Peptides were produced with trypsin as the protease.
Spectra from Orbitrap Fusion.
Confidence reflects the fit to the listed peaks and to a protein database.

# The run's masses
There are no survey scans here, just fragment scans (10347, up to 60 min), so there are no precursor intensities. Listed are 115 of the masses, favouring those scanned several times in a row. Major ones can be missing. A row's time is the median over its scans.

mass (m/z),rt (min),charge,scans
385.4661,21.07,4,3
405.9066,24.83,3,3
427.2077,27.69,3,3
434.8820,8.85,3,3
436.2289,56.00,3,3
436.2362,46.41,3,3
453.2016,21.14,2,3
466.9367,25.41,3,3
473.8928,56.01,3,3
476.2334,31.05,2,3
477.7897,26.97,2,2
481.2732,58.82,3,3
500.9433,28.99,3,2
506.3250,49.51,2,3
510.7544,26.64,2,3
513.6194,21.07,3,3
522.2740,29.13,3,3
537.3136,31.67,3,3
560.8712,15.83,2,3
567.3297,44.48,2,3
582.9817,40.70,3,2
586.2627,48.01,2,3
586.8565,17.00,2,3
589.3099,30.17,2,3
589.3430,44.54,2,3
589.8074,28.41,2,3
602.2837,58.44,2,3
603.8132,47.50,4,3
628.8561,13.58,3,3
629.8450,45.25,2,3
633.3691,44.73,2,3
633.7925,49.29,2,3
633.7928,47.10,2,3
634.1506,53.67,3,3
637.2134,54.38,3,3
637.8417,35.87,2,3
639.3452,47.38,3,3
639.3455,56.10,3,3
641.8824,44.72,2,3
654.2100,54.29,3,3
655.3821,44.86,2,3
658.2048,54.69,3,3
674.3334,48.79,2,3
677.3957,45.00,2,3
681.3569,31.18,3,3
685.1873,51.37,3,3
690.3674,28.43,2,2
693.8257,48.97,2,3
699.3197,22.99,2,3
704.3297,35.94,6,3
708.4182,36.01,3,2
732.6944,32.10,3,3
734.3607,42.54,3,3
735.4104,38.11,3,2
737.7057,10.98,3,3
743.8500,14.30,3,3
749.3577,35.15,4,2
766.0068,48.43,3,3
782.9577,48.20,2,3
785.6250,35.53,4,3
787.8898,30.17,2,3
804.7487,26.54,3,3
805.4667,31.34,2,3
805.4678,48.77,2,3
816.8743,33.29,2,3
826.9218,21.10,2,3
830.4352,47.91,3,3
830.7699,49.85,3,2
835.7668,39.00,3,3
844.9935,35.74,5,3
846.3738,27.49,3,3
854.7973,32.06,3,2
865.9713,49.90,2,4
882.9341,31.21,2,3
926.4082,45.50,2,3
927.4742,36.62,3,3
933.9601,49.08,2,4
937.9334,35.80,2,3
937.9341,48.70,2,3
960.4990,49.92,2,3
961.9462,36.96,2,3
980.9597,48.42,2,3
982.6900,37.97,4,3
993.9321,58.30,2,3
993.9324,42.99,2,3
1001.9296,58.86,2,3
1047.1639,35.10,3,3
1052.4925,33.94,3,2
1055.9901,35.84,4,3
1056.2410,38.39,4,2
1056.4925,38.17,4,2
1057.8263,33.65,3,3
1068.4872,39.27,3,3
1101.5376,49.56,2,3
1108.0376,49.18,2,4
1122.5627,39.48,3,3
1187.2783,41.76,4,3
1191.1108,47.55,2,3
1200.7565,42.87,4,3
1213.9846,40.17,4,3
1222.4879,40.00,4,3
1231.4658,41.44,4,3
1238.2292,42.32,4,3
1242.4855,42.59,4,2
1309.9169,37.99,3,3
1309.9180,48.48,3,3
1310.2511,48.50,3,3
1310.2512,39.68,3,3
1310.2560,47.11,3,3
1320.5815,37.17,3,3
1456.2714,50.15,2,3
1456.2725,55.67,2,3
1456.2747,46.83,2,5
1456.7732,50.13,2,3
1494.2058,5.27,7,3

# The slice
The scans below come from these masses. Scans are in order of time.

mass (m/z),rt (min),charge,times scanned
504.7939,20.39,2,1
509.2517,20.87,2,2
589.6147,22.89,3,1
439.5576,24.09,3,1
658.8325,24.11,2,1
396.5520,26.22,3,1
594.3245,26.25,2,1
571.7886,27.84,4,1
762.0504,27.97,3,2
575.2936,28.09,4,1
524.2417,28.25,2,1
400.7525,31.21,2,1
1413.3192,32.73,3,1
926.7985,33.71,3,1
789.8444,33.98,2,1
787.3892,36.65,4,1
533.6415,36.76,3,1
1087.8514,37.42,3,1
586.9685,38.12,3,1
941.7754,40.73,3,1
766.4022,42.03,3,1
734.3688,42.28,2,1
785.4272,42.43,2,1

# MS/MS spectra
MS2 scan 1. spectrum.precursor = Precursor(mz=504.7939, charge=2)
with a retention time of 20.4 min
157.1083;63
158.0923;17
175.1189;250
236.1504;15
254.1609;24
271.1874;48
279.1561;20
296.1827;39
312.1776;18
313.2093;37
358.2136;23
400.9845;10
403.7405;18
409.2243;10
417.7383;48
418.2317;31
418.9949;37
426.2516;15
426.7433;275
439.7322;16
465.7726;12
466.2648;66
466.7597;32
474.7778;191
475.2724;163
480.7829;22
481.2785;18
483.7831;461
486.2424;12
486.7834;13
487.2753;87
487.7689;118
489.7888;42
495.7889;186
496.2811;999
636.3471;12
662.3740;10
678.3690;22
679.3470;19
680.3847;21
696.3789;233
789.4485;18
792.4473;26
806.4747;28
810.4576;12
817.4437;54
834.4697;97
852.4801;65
Identified fragments:
157.1083	y1-H2O
158.0923	y1-NH3
175.1189	y1
254.1609	internal RP
296.1827	b2-NH3
312.1776	y2
313.2093	b2
409.2243	b7-NH3(2+)
417.7383	b7(2+)
418.2317	y7-NH3(2+)
426.7433	y7(2+)
486.2424	y4
495.7889	parent-H2O(2+)
496.2811	parent-NH3(2+)
678.3690	y6-H2O
679.3470	y6-NH3
680.3847	b6-NH3
696.3789	y6
806.4747	a7
817.4437	b7-NH3
834.4697	b7
852.4801	y7
Candidate peptides:
1. RRPLSSHR - high, 98%

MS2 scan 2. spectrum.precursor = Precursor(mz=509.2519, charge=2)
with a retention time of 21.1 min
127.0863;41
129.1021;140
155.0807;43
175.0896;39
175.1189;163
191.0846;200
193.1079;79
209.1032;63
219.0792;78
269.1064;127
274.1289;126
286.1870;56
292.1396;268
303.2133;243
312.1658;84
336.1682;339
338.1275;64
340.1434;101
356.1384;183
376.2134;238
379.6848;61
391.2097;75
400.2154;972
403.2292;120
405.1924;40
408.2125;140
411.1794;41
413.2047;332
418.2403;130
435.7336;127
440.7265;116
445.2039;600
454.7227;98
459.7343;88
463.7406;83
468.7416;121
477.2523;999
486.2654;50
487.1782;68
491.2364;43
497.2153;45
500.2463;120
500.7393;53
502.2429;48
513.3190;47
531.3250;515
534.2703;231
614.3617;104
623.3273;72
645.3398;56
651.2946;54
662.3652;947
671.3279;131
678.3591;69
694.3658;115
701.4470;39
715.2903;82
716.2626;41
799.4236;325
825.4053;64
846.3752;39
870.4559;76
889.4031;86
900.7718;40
Identified fragments:
129.1021	y1-H2O
155.0807	b2-CH4SO
191.0846	a2
209.1032	internal AH
219.0792	b2
269.1064	internal HM
286.1870	y2-NH3
292.1396	b3-CH4SO
303.2133	y2
338.1275	b3-H2O
340.1434	internal AHM
356.1384	b3
391.2097	y6-H2O(2+)
400.2154	y6(2+)
418.2403	y3
435.7336	y7(2+)
477.2523	parent-CH4SO(2+)
487.1782	b4
497.2153	internal HMID
500.2463	parent-H2O(2+)
500.7393	parent-NH3(2+)
513.3190	y4-H2O
531.3250	y4
645.3398	y5-NH3
651.2946	b6-CH4SO
662.3652	y5
715.2903	b6
799.4236	y6
870.4559	y7
Candidate peptides:
1. M[+15.9949]AHMIDRK - high, 99%

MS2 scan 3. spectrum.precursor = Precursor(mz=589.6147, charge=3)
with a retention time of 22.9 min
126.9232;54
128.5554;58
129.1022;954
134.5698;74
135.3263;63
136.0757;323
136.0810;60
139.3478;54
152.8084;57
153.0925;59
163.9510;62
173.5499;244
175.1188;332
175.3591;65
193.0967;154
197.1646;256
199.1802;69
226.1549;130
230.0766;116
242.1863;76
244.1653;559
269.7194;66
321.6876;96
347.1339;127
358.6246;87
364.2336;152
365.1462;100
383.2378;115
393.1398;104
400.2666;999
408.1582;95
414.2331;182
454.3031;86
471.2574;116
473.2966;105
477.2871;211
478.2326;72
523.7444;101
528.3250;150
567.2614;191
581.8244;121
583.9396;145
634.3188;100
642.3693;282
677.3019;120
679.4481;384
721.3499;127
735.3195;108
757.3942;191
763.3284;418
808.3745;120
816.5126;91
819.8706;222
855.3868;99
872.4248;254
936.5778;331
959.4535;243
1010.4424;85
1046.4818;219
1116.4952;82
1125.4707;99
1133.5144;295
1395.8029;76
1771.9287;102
Identified fragments:
136.0757	imm. Y
175.1188	y1
226.1549	internal PK
230.0766	internal DN
242.1863	b2
321.6876	y5(2+)
383.2378	y3-NH3
393.1398	internal GDGY
400.2666	y3
414.2331	b4
471.2574	b5
523.7444	y9(2+)
528.3250	y4
567.2614	y10(2+)
583.9396	parent-NH3(3+)
634.3188	b6
642.3693	y5
677.3019	y12(2+)
721.3499	b7
757.3942	y6
763.3284	y14(2+)
819.8706	y15(2+)
855.3868	y7-NH3
872.4248	y7
959.4535	y8
1010.4424	b10
1046.4818	y9
1116.4952	y10-NH3
1125.4707	b11
1133.5144	y10
Candidate peptides:
1. KIGDGYSSSDDNQPKR - high, 99%

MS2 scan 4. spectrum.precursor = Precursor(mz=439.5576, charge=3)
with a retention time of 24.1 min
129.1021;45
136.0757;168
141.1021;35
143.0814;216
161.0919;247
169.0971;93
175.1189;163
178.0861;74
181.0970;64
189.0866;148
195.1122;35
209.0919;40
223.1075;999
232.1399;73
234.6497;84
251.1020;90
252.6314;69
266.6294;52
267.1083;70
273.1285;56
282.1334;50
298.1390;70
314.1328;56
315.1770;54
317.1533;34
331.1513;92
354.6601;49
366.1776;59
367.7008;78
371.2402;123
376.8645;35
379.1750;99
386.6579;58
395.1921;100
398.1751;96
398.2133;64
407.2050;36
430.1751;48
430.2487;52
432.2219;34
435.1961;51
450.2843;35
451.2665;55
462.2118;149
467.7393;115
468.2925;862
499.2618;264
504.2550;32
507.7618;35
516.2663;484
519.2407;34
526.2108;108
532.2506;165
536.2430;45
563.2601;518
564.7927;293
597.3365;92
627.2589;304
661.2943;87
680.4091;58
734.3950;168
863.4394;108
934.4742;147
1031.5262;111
Identified fragments:
161.0919	a2
175.1189	y1
189.0866	b2
234.6497	y4(2+)
298.1390	internal PAE
367.7008	y6(2+)
371.2402	y3
376.8645	y10(3+)
395.1921	internal PPAE
432.2219	y7(2+)
435.1961	internal PAEH
450.2843	y4-H2O
451.2665	y4-NH3
467.7393	y8(2+)
468.2925	y4
516.2663	y9(2+)
532.2506	internal PPAEH
564.7927	y10(2+)
597.3365	y5
661.2943	internal PPAEHE
734.3950	y6
863.4394	y7
934.4742	y8
1031.5262	y9
Candidate peptides:
1. STPPAEHEPPVR - high, 99%

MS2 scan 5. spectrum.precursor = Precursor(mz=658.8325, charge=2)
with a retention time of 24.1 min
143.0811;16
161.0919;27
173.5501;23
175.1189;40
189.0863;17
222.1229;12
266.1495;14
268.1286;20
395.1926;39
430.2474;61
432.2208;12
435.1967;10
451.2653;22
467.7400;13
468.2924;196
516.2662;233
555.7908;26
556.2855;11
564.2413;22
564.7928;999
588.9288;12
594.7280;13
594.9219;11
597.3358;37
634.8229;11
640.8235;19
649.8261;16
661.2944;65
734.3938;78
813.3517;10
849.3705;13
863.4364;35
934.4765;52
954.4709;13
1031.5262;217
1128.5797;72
The same neutral mass as scan 4, at another charge and at about the same time. Shared peaks include scan 4's y6, y7, y7(2+), y8, y8(2+), y9, y9(2+) and y10(2+).
Identified fragments:
161.0919	a2
175.1189	y1
189.0863	b2
266.1495	internal PPA
268.1286	b3-H2O
395.1926	internal PPAE
432.2208	y7(2+)
435.1967	internal PAEH
451.2653	y4-NH3
467.7400	y8(2+)
468.2924	y4
516.2662	y9(2+)
555.7908	y10-H2O(2+)
556.2855	y10-NH3(2+)
564.2413	internal PAEHE
564.7928	y10(2+)
597.3358	y5
649.8261	parent-H2O(2+)
661.2944	internal PPAEHE
734.3938	y6
849.3705	b8
863.4364	y7
934.4765	y8
1031.5262	y9
1128.5797	y10
Candidate peptides:
1. STPPAEHEPPVR - high, 99%

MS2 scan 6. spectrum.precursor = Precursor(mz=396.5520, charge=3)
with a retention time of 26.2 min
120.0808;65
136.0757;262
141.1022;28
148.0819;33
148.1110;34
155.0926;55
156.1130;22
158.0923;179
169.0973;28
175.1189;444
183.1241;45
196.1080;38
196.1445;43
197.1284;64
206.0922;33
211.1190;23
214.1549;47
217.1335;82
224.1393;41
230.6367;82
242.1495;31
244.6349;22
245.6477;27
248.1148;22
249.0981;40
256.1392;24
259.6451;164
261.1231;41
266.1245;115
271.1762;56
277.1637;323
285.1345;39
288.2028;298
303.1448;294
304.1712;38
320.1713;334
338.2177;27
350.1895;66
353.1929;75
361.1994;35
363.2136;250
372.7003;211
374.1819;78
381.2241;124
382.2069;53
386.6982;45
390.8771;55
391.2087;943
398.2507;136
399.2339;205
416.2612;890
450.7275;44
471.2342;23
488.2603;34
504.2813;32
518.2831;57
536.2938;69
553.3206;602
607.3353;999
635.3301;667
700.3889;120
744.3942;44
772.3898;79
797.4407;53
Identified fragments:
120.0808	imm. F
136.0757	imm. Y
141.1022	internal AP-CO
158.0923	y1-NH3
169.0973	internal AP
175.1189	y1
196.1080	b3(2+)
214.1549	internal QL-CO
242.1495	internal QL
244.6349	b4(2+)
266.1245	internal HQ
271.1762	y2-NH3
277.1637	y4(2+)
285.1345	internal FH
288.2028	y2
303.1448	b2-NH3
320.1713	b2
363.2136	a3
374.1819	b3-NH3
386.6982	b6(2+)
390.8771	parent-NH3(3+)
391.2087	b3
398.2507	y3-H2O
399.2339	y3-NH3
416.2612	y3
450.7275	b7(2+)
471.2342	b4-NH3
488.2603	b4
504.2813	y8-NH3(2+)
536.2938	y4-NH3
553.3206	y4
607.3353	a5
635.3301	b5
700.3889	y5
744.3942	a6
772.3898	b6
797.4407	y6
Candidate peptides:
1. YRAPFHQLR - high, 99%

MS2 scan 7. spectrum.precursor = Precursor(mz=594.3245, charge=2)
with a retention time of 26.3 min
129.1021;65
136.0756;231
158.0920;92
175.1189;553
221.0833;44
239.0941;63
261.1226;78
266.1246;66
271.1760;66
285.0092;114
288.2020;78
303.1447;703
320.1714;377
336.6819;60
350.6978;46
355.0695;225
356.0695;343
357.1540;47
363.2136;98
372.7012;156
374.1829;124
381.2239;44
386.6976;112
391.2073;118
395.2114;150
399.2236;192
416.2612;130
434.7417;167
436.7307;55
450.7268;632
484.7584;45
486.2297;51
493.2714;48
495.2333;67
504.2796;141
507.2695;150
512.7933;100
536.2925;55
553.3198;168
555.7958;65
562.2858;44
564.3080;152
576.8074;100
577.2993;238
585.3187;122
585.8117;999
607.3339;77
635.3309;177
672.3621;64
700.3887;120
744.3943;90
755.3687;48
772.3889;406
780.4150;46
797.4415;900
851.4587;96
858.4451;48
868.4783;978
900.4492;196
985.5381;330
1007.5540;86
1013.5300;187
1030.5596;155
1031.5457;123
Same neutral mass as scan 6, in a different charge state and at about the same time. Recurring here: scan 6's b6(2+), b7(2+), y1, y2, y3, y4, y5 and y6.
Identified fragments:
136.0756	imm. Y
158.0920	y1-NH3
175.1189	y1
266.1246	internal HQ
271.1760	y2-NH3
288.2020	y2
303.1447	b2-NH3
320.1714	b2
350.6978	y5(2+)
363.2136	a3
374.1829	b3-NH3
386.6976	b6(2+)
391.2073	b3
399.2236	y6(2+)
416.2612	y3
434.7417	y7(2+)
450.7268	b7(2+)
504.2796	y8-NH3(2+)
507.2695	b8(2+)
512.7933	y8(2+)
536.2925	y4-NH3
553.3198	y4
585.3187	parent-H2O(2+)
585.8117	parent-NH3(2+)
607.3339	a5
635.3309	b5
700.3887	y5
744.3943	a6
755.3687	b6-NH3
772.3889	b6
780.4150	y6-NH3
797.4415	y6
851.4587	y7-NH3
868.4783	y7
900.4492	b7
985.5381	a8
1007.5540	y8-NH3
1013.5300	b8
Candidate peptides:
1. YRAPFHQLR - high, 99%

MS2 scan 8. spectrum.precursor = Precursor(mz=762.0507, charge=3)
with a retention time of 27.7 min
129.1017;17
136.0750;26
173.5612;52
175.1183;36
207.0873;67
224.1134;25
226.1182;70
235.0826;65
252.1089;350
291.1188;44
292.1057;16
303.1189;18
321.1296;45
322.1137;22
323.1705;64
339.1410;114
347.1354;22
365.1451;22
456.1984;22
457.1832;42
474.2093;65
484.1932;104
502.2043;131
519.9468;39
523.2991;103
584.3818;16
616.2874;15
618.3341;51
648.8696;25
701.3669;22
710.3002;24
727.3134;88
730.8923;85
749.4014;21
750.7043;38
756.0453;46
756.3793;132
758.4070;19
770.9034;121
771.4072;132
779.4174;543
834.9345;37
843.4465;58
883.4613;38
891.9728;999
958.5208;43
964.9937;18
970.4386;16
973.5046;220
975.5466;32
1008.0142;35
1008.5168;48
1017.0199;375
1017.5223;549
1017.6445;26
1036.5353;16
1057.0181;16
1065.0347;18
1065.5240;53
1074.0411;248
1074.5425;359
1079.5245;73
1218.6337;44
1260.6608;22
Identified fragments:
136.0750	imm. Y
175.1183	y1
224.1134	a2
226.1182	internal PQ
235.0826	b2-NH3
252.1089	b2
321.1296	b3-H2O
322.1137	b3-NH3
323.1705	internal PQP
339.1410	b3
347.1354	internal NSY-H2O
365.1451	internal NSY
474.2093	a4
484.1932	b4-H2O
502.2043	b4
523.2991	y5
618.3341	y11(2+)
727.3134	b6
730.8923	y13(2+)
756.0453	parent-H2O(3+)
756.3793	parent-NH3(3+)
770.9034	y14-NH3(2+)
771.4072	y14-NH3(2+) isotope
779.4174	y14(2+)
834.9345	y15-NH3(2+)
843.4465	y15(2+)
883.4613	y16-NH3(2+)
891.9728	y16(2+)
958.5208	y9-NH3
964.9937	y17-NH3(2+)
973.5046	y17(2+)
975.5466	y9
1008.0142	y18-H2O(2+)
1008.5168	y18-H2O(2+) isotope
1017.0199	y18(2+)
1017.5223	y18(2+) isotope
1065.0347	y19-H2O(2+)
1065.5240	y19-NH3(2+)
1074.0411	y19(2+)
1074.5425	y19(2+) isotope
1218.6337	y11-NH3
Candidate peptides:
1. HNSYPQPPQPYPAQRPPGPR - high, 99%

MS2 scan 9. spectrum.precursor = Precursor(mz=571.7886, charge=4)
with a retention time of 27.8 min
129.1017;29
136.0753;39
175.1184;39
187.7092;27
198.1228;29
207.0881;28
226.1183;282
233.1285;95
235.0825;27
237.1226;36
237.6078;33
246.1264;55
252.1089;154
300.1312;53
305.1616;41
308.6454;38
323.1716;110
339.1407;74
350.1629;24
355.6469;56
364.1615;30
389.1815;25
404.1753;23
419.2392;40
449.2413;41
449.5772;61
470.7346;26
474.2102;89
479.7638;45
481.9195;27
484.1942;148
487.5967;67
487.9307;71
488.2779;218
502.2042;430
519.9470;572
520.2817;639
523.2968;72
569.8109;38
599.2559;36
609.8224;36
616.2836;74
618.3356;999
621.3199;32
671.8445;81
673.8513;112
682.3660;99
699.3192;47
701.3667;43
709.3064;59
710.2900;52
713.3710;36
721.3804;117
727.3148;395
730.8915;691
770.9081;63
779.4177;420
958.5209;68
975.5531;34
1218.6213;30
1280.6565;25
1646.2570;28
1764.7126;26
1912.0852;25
The same neutral mass as scan 8, at another charge and at about the same time. Shared peaks include scan 8's b4, b6, y1, y5, y9, y11(2+), y13(2+) and y14(2+).
Identified fragments:
136.0753	imm. Y
175.1184	y1
198.1228	internal PQ-CO
226.1183	internal PQ
235.0825	b2-NH3
252.1089	b2
300.1312	b5(2+)
323.1716	internal PQP
339.1407	b3
355.6469	b6-NH3(2+)
364.1615	b6(2+)
389.1815	internal YPQ
404.1753	b7-NH3(2+)
474.2102	a4
479.7638	y9-NH3(2+)
484.1942	b4-H2O
487.5967	y13(3+)
487.9307	y13(3+) isotope
488.2779	y9(2+)
502.2042	b4
519.9470	y14(3+)
520.2817	y14(3+) isotope
523.2968	y5
569.8109	y10(2+)
599.2559	b5
609.8224	y11-NH3(2+)
618.3356	y11(2+)
673.8513	y12-NH3(2+)
682.3660	y12(2+)
699.3192	a6
709.3064	b6-H2O
710.2900	b6-NH3
713.3710	internal PYPAQR
727.3148	b6
730.8915	y13(2+)
770.9081	y14-NH3(2+)
779.4177	y14(2+)
958.5209	y9-NH3
975.5531	y9
Candidate peptides:
1. HNSYPQPPQPYPAQRPPGPR - high, 99%

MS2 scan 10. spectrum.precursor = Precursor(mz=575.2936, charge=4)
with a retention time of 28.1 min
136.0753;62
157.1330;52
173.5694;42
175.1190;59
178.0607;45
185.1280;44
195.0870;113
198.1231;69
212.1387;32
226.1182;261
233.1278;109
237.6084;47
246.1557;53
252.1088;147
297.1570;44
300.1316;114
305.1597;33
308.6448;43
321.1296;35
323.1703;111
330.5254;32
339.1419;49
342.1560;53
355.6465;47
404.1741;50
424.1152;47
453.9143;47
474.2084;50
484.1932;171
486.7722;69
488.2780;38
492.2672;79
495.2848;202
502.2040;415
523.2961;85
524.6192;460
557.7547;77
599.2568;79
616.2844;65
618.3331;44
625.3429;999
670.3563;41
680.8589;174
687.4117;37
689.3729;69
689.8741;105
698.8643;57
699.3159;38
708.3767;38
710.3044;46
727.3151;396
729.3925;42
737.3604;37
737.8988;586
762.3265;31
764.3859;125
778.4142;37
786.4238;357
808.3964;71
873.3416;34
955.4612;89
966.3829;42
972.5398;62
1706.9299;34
Compared with scan 8, this peptide measures about 14.02 Da heavier. The peaks in common include scan 8's b2, b3, b4, b6, y1 and y5. Shifted by that mass, divided by the ion's charge: that scan's y11(2+) to 625.3429, y13(2+) to 737.8988, y14(2+) to 786.4238.
Identified fragments:
136.0753	imm. Y
175.1190	y1
198.1231	internal PQ-CO
226.1182	internal PQ
252.1088	b2
297.1570	internal PAQ
300.1316	b5(2+)
321.1296	b3-H2O
323.1703	internal PQP
330.5254	y9(3+)
339.1419	b3
355.6465	b6-NH3(2+)
404.1741	b7-NH3(2+)
474.2084	a4
484.1932	b4-H2O
486.7722	y9-NH3(2+)
492.2672	y13(3+)
495.2848	y9(2+)
502.2040	b4
523.2961	y5
524.6192	y14(3+)
599.2568	b5
625.3429	y11(2+)
680.8589	y12-NH3(2+)
689.3729	y12(2+)
689.8741	y12(2+) isotope
699.3159	a6
727.3151	b6
729.3925	y13-NH3(2+)
737.8988	y13(2+)
786.4238	y14(2+)
972.5398	y9-NH3
Candidate peptides:
1. HNSYPQPPQPYPAQR[+14.0157]PPGPR - fairly high, 85%

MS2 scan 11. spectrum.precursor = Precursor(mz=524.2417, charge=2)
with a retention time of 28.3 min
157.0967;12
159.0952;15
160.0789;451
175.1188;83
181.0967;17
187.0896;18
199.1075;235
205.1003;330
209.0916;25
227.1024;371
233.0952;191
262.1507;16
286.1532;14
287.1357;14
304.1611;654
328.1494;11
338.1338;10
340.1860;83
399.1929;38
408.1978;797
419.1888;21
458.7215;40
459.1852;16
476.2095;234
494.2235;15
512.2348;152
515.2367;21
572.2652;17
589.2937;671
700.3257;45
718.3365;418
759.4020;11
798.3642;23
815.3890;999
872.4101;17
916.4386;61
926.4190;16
Identified fragments:
175.1188	y1
181.0967	internal TP-H2O
199.1075	internal TP
205.1003	a2
233.0952	b2
286.1532	y2-H2O
287.1357	y2-NH3
304.1611	y2
399.1929	y7-H2O(2+)
408.1978	y7(2+)
419.1888	y3
458.7215	y8(2+)
512.2348	internal PDLAD
515.2367	parent-H2O(2+)
700.3257	y6-H2O
718.3365	y6
798.3642	y7-NH3
815.3890	y7
916.4386	y8
Candidate peptides:
1. MTPDLADER - high, 99%

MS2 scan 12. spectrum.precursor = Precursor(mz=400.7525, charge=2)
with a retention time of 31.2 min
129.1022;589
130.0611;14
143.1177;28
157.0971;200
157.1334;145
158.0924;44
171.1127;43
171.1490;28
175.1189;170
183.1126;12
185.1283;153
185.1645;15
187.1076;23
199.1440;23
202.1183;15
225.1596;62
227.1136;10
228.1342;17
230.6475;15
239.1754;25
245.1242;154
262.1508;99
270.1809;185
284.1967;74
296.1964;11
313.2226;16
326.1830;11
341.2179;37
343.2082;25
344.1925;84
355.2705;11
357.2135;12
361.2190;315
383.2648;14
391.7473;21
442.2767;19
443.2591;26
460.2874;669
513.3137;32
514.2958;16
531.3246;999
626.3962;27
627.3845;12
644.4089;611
Identified fragments:
129.1022	a2
143.1177	internal AV-CO
157.0971	b2
157.1334	internal LA-CO
158.0924	y1-NH3
171.1127	internal AV
171.1490	internal VV-CO
175.1189	y1
185.1283	internal LA
187.1076	internal VS
199.1440	internal VV
230.6475	y4(2+)
245.1242	y2-NH3
262.1508	y2
270.1809	b3
284.1967	internal VLA
313.2226	a4
341.2179	b4
343.2082	y3-H2O
344.1925	y3-NH3
357.2135	internal AVVS
361.2190	y3
383.2648	internal VLAV
391.7473	parent-H2O(2+)
442.2767	y4-H2O
443.2591	y4-NH3
460.2874	y4
513.3137	y5-H2O
514.2958	y5-NH3
531.3246	y5
627.3845	y6-NH3
644.4089	y6
Candidate peptides:
1. GVLAVVSR - high, 99%

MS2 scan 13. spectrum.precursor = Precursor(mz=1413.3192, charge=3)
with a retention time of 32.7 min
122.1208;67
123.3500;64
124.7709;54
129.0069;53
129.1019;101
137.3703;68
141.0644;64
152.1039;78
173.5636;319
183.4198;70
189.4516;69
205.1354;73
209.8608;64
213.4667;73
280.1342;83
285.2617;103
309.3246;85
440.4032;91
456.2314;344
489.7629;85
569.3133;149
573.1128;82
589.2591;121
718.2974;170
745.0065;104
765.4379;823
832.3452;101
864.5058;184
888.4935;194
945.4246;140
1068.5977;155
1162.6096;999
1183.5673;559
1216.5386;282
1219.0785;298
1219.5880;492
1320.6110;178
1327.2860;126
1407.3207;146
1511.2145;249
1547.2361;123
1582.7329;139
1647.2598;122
Identified fragments:
456.2314	y4
569.3133	y5
589.2591	b6
718.2974	b7
765.4379	y7
832.3452	b8
864.5058	y8
945.4246	b9
1068.5977	y10
1183.5673	y21(2+)
1216.5386	b12
1219.0785	y22(2+)
1219.5880	y22(2+) isotope
1407.3207	parent-NH3(3+)
1511.2145	y28(2+)
Candidate peptides:
1. GSDSNKENIEAAPGEVSDAPPTKQDDEEEEGFVPVISHGR picked at isotope +1 - fairly high, 90%

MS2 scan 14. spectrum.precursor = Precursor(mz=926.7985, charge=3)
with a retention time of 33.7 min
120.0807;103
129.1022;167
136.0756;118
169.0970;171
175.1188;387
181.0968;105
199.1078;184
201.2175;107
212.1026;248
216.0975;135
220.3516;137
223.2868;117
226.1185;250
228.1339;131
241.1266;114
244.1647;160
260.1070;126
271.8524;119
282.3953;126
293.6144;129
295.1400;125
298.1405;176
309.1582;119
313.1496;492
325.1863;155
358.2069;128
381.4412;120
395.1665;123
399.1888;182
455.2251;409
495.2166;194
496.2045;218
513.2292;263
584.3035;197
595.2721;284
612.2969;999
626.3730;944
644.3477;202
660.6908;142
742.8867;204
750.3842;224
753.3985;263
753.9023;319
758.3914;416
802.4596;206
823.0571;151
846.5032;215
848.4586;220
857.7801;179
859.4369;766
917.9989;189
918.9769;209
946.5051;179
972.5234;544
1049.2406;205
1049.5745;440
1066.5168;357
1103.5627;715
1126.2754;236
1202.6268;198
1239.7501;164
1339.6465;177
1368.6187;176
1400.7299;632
Identified fragments:
169.0970	b2
175.1188	y1
181.0968	internal TP-H2O
199.1078	internal TP
212.1026	internal PN
216.0975	internal TN
226.1185	internal PQ
228.1339	internal QV
295.1400	internal PNT-H2O
298.1405	b3
313.1496	internal PNT
325.1863	internal VPQ
399.1888	b4
455.2251	internal PQTQ
495.2166	b5-H2O
496.2045	b5-NH3
513.2292	b5
584.3035	a6
595.2721	b6-NH3
612.2969	b6
644.3477	y5
742.8867	y13-NH3(2+)
758.3914	y6
859.4369	y7
972.5234	y8
1066.5168	b10
1103.5627	y9
1202.6268	y10
1400.7299	y12
Candidate peptides:
1. PAETNVPQTQPNTPTVMITNNQQVR - high, 99%

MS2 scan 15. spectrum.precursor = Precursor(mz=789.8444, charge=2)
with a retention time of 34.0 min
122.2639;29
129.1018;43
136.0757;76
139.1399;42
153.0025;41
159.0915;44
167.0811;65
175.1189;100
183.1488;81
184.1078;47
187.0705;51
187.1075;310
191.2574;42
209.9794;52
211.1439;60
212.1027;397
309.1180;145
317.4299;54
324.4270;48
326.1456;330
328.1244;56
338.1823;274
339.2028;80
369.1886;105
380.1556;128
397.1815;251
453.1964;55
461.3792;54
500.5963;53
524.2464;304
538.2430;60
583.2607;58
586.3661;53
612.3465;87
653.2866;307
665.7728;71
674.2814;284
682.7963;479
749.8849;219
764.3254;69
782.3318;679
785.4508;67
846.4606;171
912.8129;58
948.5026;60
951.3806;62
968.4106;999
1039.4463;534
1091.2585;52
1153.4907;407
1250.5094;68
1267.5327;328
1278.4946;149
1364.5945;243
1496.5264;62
Identified fragments:
136.0757	imm. Y
159.0915	imm. W
175.1189	y1
184.1078	internal PN-CO
187.0705	internal EG
187.1075	a2
212.1027	internal PN
326.1456	internal PNN
338.1823	y2
397.1815	internal PNNA
524.2464	y4
583.2607	internal PNNAW
653.2866	y5
674.2814	y11-NH3(2+)
682.7963	y11(2+)
764.3254	y6-H2O
782.3318	y6
951.3806	y7-NH3
968.4106	y7
1039.4463	y8
1153.4907	y9
1250.5094	y10-NH3
1267.5327	y10
1364.5945	y11
Candidate peptides:
1. DVPNNAWEEGEYR - high, 99%

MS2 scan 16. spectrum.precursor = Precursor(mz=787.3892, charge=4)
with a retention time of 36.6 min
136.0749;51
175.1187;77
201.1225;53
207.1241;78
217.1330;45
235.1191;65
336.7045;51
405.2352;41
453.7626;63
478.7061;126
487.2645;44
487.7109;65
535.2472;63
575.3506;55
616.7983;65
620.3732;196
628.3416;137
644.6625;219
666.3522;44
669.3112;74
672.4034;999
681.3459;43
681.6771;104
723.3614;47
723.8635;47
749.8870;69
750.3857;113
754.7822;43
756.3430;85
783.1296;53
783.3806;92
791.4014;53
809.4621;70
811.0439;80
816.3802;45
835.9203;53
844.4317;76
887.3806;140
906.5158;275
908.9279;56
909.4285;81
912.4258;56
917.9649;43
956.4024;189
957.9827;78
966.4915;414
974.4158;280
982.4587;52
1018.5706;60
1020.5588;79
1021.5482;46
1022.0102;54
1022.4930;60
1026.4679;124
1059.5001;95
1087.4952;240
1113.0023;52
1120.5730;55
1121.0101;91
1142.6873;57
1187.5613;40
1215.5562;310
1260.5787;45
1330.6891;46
Identified fragments:
136.0749	imm. Y
175.1187	y1
201.1225	internal SL
207.1241	internal PH-CO
235.1191	internal PH
336.7045	y6(2+)
405.2352	y7(2+)
453.7626	y8(2+)
478.7061	b8-H2O(2+)
487.2645	internal PFNK
487.7109	b8(2+)
535.2472	b9-H2O(2+)
575.3506	y5
644.6625	y16(3+)
669.3112	b5
672.4034	y6
723.3614	y12(2+)
723.8635	y12(2+) isotope
756.3430	b6
783.1296	parent-NH3(4+)
783.3806	parent-NH3(4+) isotope
809.4621	y7
835.9203	y14-NH3(2+)
844.4317	y14(2+)
887.3806	b7
906.5158	y8
908.9279	b15(2+)
909.4285	b15(2+) isotope
917.9649	y15(2+)
956.4024	b8-H2O
957.9827	y16-NH3(2+)
966.4915	y16(2+)
974.4158	b8
982.4587	b16(2+)
1020.5588	y9
1022.0102	y17-NH3(2+)
1059.5001	a9
1087.4952	b9
1121.0101	b18(2+)
1187.5613	a10
1215.5562	b10
1330.6891	y11
Candidate peptides:
1. RPNWDSMSLQPFNKDFYNPHPTVLSR - high, 99%

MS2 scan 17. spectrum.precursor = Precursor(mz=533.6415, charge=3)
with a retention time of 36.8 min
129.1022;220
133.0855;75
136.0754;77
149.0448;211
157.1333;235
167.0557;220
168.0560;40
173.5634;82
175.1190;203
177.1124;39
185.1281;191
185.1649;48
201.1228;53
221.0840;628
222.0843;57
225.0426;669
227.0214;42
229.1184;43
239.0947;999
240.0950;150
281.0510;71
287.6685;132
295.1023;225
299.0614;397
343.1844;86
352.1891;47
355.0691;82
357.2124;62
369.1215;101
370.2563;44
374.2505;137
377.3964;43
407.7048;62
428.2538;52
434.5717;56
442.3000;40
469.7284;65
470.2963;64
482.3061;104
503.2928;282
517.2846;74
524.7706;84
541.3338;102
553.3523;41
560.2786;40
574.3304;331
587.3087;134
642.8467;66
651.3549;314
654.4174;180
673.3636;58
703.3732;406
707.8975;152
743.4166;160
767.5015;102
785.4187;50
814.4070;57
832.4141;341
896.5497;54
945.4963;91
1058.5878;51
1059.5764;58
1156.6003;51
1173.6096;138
Identified fragments:
157.1333	a2
175.1190	y1
185.1281	b2
201.1228	internal DL-CO
229.1184	internal DL
287.6685	y5(2+)
343.1844	y6-H2O(2+)
352.1891	y6(2+)
357.2124	internal IKD
374.2505	y3
407.7048	y7-H2O(2+)
434.5717	y11(3+)
470.2963	internal IKDL
503.2928	y4
541.3338	b5
574.3304	y5
587.3087	y10(2+)
642.8467	y11-NH3(2+)
651.3549	y11(2+)
654.4174	b6
703.3732	y6
707.8975	y12(2+)
743.4166	y13(2+)
767.5015	b7
814.4070	y7-H2O
832.4141	y7
896.5497	b8
945.4963	y8
1058.5878	y9
1173.6096	y10
Candidate peptides:
1. IAIKDLLEEAEAKR - high, 99%

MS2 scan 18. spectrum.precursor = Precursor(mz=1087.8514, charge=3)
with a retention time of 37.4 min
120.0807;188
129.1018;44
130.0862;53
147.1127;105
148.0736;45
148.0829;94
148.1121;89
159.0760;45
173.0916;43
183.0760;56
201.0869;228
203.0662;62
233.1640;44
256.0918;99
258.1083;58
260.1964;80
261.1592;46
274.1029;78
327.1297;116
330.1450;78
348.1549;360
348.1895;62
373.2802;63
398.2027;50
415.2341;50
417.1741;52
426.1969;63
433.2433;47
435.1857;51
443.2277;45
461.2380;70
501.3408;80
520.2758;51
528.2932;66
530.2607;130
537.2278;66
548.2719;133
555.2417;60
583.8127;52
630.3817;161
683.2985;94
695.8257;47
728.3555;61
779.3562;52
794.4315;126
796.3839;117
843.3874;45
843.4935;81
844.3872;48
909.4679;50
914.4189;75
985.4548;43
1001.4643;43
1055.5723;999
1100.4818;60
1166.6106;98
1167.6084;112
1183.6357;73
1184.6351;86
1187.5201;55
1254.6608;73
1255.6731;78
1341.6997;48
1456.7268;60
Identified fragments:
120.0807	imm. F
129.1018	y1-H2O
130.0862	y1-NH3
147.1127	y1
159.0760	internal SA
173.0916	a2
183.0760	b2-H2O
201.0869	b2
203.0662	internal DS
233.1640	internal FL-CO
256.0918	internal ADS-H2O
258.1083	internal EQ
260.1964	y2
261.1592	internal FL
274.1029	internal ADS
327.1297	internal PDN
330.1450	b3-H2O
348.1549	b3
348.1895	internal FLS
373.2802	y3
426.1969	internal PDNV
433.2433	a4
443.2277	b4-H2O
461.2380	b4
501.3408	y4
520.2758	a5
528.2932	y9(2+)
530.2607	b5-H2O
548.2719	b5
555.2417	internal PDNVE
630.3817	y5
683.2985	internal PDNVEQ
695.8257	b13(2+)
728.3555	b7-H2O
843.4935	y7
985.4548	y19-NH3(2+)
1055.5723	y9
1166.6106	y10-NH3
1167.6084	y10-NH3 isotope
1183.6357	y10
1184.6351	y10 isotope
1254.6608	y11
1255.6731	y11 isotope
1341.6997	y12
1456.7268	y13
Candidate peptides:
1. EAFLSPTSKDQADAADSADSAQPDNVEQLIK - high, 99%

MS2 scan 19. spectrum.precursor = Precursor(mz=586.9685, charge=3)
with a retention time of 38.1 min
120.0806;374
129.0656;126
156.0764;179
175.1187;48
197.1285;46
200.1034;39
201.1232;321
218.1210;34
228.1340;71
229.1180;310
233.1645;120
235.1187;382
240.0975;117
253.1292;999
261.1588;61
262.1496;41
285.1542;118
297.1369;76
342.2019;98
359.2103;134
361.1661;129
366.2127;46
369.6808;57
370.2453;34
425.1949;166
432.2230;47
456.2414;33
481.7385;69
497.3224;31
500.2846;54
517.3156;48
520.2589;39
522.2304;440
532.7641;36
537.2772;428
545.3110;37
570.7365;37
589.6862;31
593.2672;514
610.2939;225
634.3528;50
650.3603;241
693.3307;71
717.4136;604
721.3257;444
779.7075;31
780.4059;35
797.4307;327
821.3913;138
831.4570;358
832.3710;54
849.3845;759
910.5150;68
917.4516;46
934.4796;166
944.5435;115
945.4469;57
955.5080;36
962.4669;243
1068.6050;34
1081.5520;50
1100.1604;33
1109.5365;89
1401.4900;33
Identified fragments: none
Candidate peptides: no reliable match

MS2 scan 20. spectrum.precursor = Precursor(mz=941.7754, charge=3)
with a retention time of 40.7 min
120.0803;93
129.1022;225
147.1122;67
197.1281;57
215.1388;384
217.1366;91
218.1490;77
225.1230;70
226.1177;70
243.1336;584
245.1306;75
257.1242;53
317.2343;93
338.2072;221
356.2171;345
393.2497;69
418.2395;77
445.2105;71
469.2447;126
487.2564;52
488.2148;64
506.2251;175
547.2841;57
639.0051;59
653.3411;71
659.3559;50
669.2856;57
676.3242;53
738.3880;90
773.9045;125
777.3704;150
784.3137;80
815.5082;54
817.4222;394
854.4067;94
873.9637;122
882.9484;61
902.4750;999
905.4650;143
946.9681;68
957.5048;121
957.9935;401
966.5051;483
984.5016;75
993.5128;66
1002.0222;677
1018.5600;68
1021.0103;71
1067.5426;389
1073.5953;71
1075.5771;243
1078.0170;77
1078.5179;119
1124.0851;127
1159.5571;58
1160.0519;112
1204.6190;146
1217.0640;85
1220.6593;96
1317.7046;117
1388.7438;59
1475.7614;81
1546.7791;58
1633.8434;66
Identified fragments:
120.0803	imm. F
129.1022	y1-H2O
147.1122	y1
218.1490	y2
488.2148	b4-H2O
506.2251	b4
669.2856	b5
773.9045	y13-H2O(2+)
784.3137	b6
815.5082	y7
854.4067	y21(3+)
946.9681	y16(2+)
1073.5953	y9
1078.0170	y18(2+)
1078.5179	y18(2+) isotope
1159.5571	y19(2+)
1160.0519	y19(2+) isotope
1217.0640	y20(2+)
1220.6593	y10
1546.7791	y13-H2O
Candidate peptides:
1. FDKDYDFEQANTEFEELRSQLAK - fairly high, 90%

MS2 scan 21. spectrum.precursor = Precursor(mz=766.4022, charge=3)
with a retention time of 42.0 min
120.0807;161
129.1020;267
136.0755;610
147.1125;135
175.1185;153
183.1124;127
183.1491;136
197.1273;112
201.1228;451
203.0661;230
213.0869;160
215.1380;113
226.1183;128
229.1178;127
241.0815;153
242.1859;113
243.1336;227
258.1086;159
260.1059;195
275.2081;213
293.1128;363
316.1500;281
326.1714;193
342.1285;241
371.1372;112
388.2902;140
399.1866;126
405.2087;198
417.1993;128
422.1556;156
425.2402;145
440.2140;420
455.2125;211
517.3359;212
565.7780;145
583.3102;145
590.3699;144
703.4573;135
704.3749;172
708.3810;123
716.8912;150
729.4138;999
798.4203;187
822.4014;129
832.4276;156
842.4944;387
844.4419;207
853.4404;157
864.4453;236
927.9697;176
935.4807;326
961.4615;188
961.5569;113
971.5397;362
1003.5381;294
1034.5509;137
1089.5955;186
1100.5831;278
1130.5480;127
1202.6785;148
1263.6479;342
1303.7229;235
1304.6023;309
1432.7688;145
Identified fragments:
129.1020	y1-H2O
136.0755	imm. Y
147.1125	y1
275.2081	y2
326.1714	internal LDP
342.1285	internal PDE
388.2902	y3
422.1556	internal YEE
425.2402	internal LDPV
440.2140	internal PGGLD
455.2125	internal ELPD
517.3359	y4
583.3102	internal PDELK
729.4138	y6
842.4944	y7
844.4419	y14(2+)
935.4807	b10
971.5397	y8
1034.5509	b11
1100.5831	y9
1263.6479	y10
Candidate peptides:
1. LGPGGLDPVEVYEELPDELKK - high, 99%

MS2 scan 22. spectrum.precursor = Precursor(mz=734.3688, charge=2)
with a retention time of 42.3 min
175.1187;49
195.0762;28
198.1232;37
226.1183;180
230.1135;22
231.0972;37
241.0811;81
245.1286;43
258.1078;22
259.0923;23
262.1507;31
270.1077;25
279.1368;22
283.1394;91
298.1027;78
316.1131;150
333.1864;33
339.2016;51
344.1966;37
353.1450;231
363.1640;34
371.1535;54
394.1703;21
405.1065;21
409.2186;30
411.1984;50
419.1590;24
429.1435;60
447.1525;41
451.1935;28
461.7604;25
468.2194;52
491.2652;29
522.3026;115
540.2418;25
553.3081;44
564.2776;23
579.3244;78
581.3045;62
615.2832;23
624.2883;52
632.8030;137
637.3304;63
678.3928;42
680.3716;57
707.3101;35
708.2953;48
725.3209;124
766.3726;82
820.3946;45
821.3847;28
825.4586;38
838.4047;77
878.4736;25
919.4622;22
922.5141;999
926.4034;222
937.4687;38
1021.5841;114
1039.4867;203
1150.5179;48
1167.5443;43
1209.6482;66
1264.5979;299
Identified fragments:
175.1187	y1
231.0972	a2
241.0811	b2-H2O
259.0923	b2
298.1027	b3-H2O
316.1131	b3
333.1864	y3
344.1966	internal VPF
419.1590	a4
429.1435	b4-H2O
447.1525	b4
461.7604	y8(2+)
491.2652	internal PFVF
579.3244	y5
678.3928	y6
825.4586	y7
922.5141	y8
1021.5841	y9
1209.6482	y11
Candidate peptides:
1. EEGMVPFVFVGTR - high, 99%
Probably co-isolated: QEPGQQGIVPQLC[+57.0215]EDLFSR [z=3] - b2 258.1078, y2 262.1507, y3 409.2186, y4 522.3026, b5 540.2418, y5 637.3304, b7 725.3209, y6 766.3726, b8 838.4047, y7 926.4034, b9 937.4687, y8 1039.4867, y9 1167.5443, y10 1264.5979

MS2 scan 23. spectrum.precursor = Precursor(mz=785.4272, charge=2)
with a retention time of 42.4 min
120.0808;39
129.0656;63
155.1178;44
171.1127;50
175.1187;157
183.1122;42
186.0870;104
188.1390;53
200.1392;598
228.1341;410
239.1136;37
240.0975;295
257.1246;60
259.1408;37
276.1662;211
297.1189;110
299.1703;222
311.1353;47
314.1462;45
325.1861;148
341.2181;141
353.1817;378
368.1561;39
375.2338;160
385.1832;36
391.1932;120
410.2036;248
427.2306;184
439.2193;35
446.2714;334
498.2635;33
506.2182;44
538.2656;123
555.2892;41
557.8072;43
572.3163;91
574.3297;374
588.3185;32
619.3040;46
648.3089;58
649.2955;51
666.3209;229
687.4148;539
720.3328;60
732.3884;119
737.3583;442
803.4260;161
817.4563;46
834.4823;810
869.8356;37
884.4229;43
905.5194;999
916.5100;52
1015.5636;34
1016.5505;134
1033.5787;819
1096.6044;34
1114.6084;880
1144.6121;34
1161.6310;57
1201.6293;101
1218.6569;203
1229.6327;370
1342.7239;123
Identified fragments:
175.1187	y1
200.1392	a2
228.1341	b2
341.2181	b3
391.1932	y3
439.2193	b4-NH3
506.2182	y4
557.8072	y10(2+)
619.3040	y5
732.3884	y6
803.4260	y7
916.5100	y8
1096.6044	y10-H2O
1114.6084	y10
1229.6327	y11
1342.7239	y12
Candidate peptides:
1. NLIDPTLALLDSER - high, 99%

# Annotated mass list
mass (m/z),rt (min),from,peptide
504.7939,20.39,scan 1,RRPLSSHR
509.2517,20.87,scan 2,M[+15.9949]AHMIDRK
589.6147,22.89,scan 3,KIGDGYSSSDDNQPKR
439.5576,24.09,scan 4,STPPAEHEPPVR
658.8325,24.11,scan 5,STPPAEHEPPVR
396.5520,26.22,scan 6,YRAPFHQLR
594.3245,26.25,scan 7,YRAPFHQLR
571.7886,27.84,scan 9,HNSYPQPPQPYPAQRPPGPR
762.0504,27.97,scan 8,HNSYPQPPQPYPAQRPPGPR
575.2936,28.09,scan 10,HNSYPQPPQPYPAQR[+14.0157]PPGPR
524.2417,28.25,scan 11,MTPDLADER
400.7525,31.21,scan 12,GVLAVVSR
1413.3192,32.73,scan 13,GSDSNKENIEAAPGEVSDAPPTKQDDEEEEGFVPVISHGR picked at isotope +1
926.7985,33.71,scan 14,PAETNVPQTQPNTPTVMITNNQQVR
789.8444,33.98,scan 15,DVPNNAWEEGEYR
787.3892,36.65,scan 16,RPNWDSMSLQPFNKDFYNPHPTVLSR
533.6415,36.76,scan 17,IAIKDLLEEAEAKR
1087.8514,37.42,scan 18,EAFLSPTSKDQADAADSADSAQPDNVEQLIK
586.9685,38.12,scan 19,not assigned
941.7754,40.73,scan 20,FDKDYDFEQANTEFEELRSQLAK
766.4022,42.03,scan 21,LGPGGLDPVEVYEELPDELKK
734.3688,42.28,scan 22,EEGMVPFVFVGTR
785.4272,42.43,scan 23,NLIDPTLALLDSER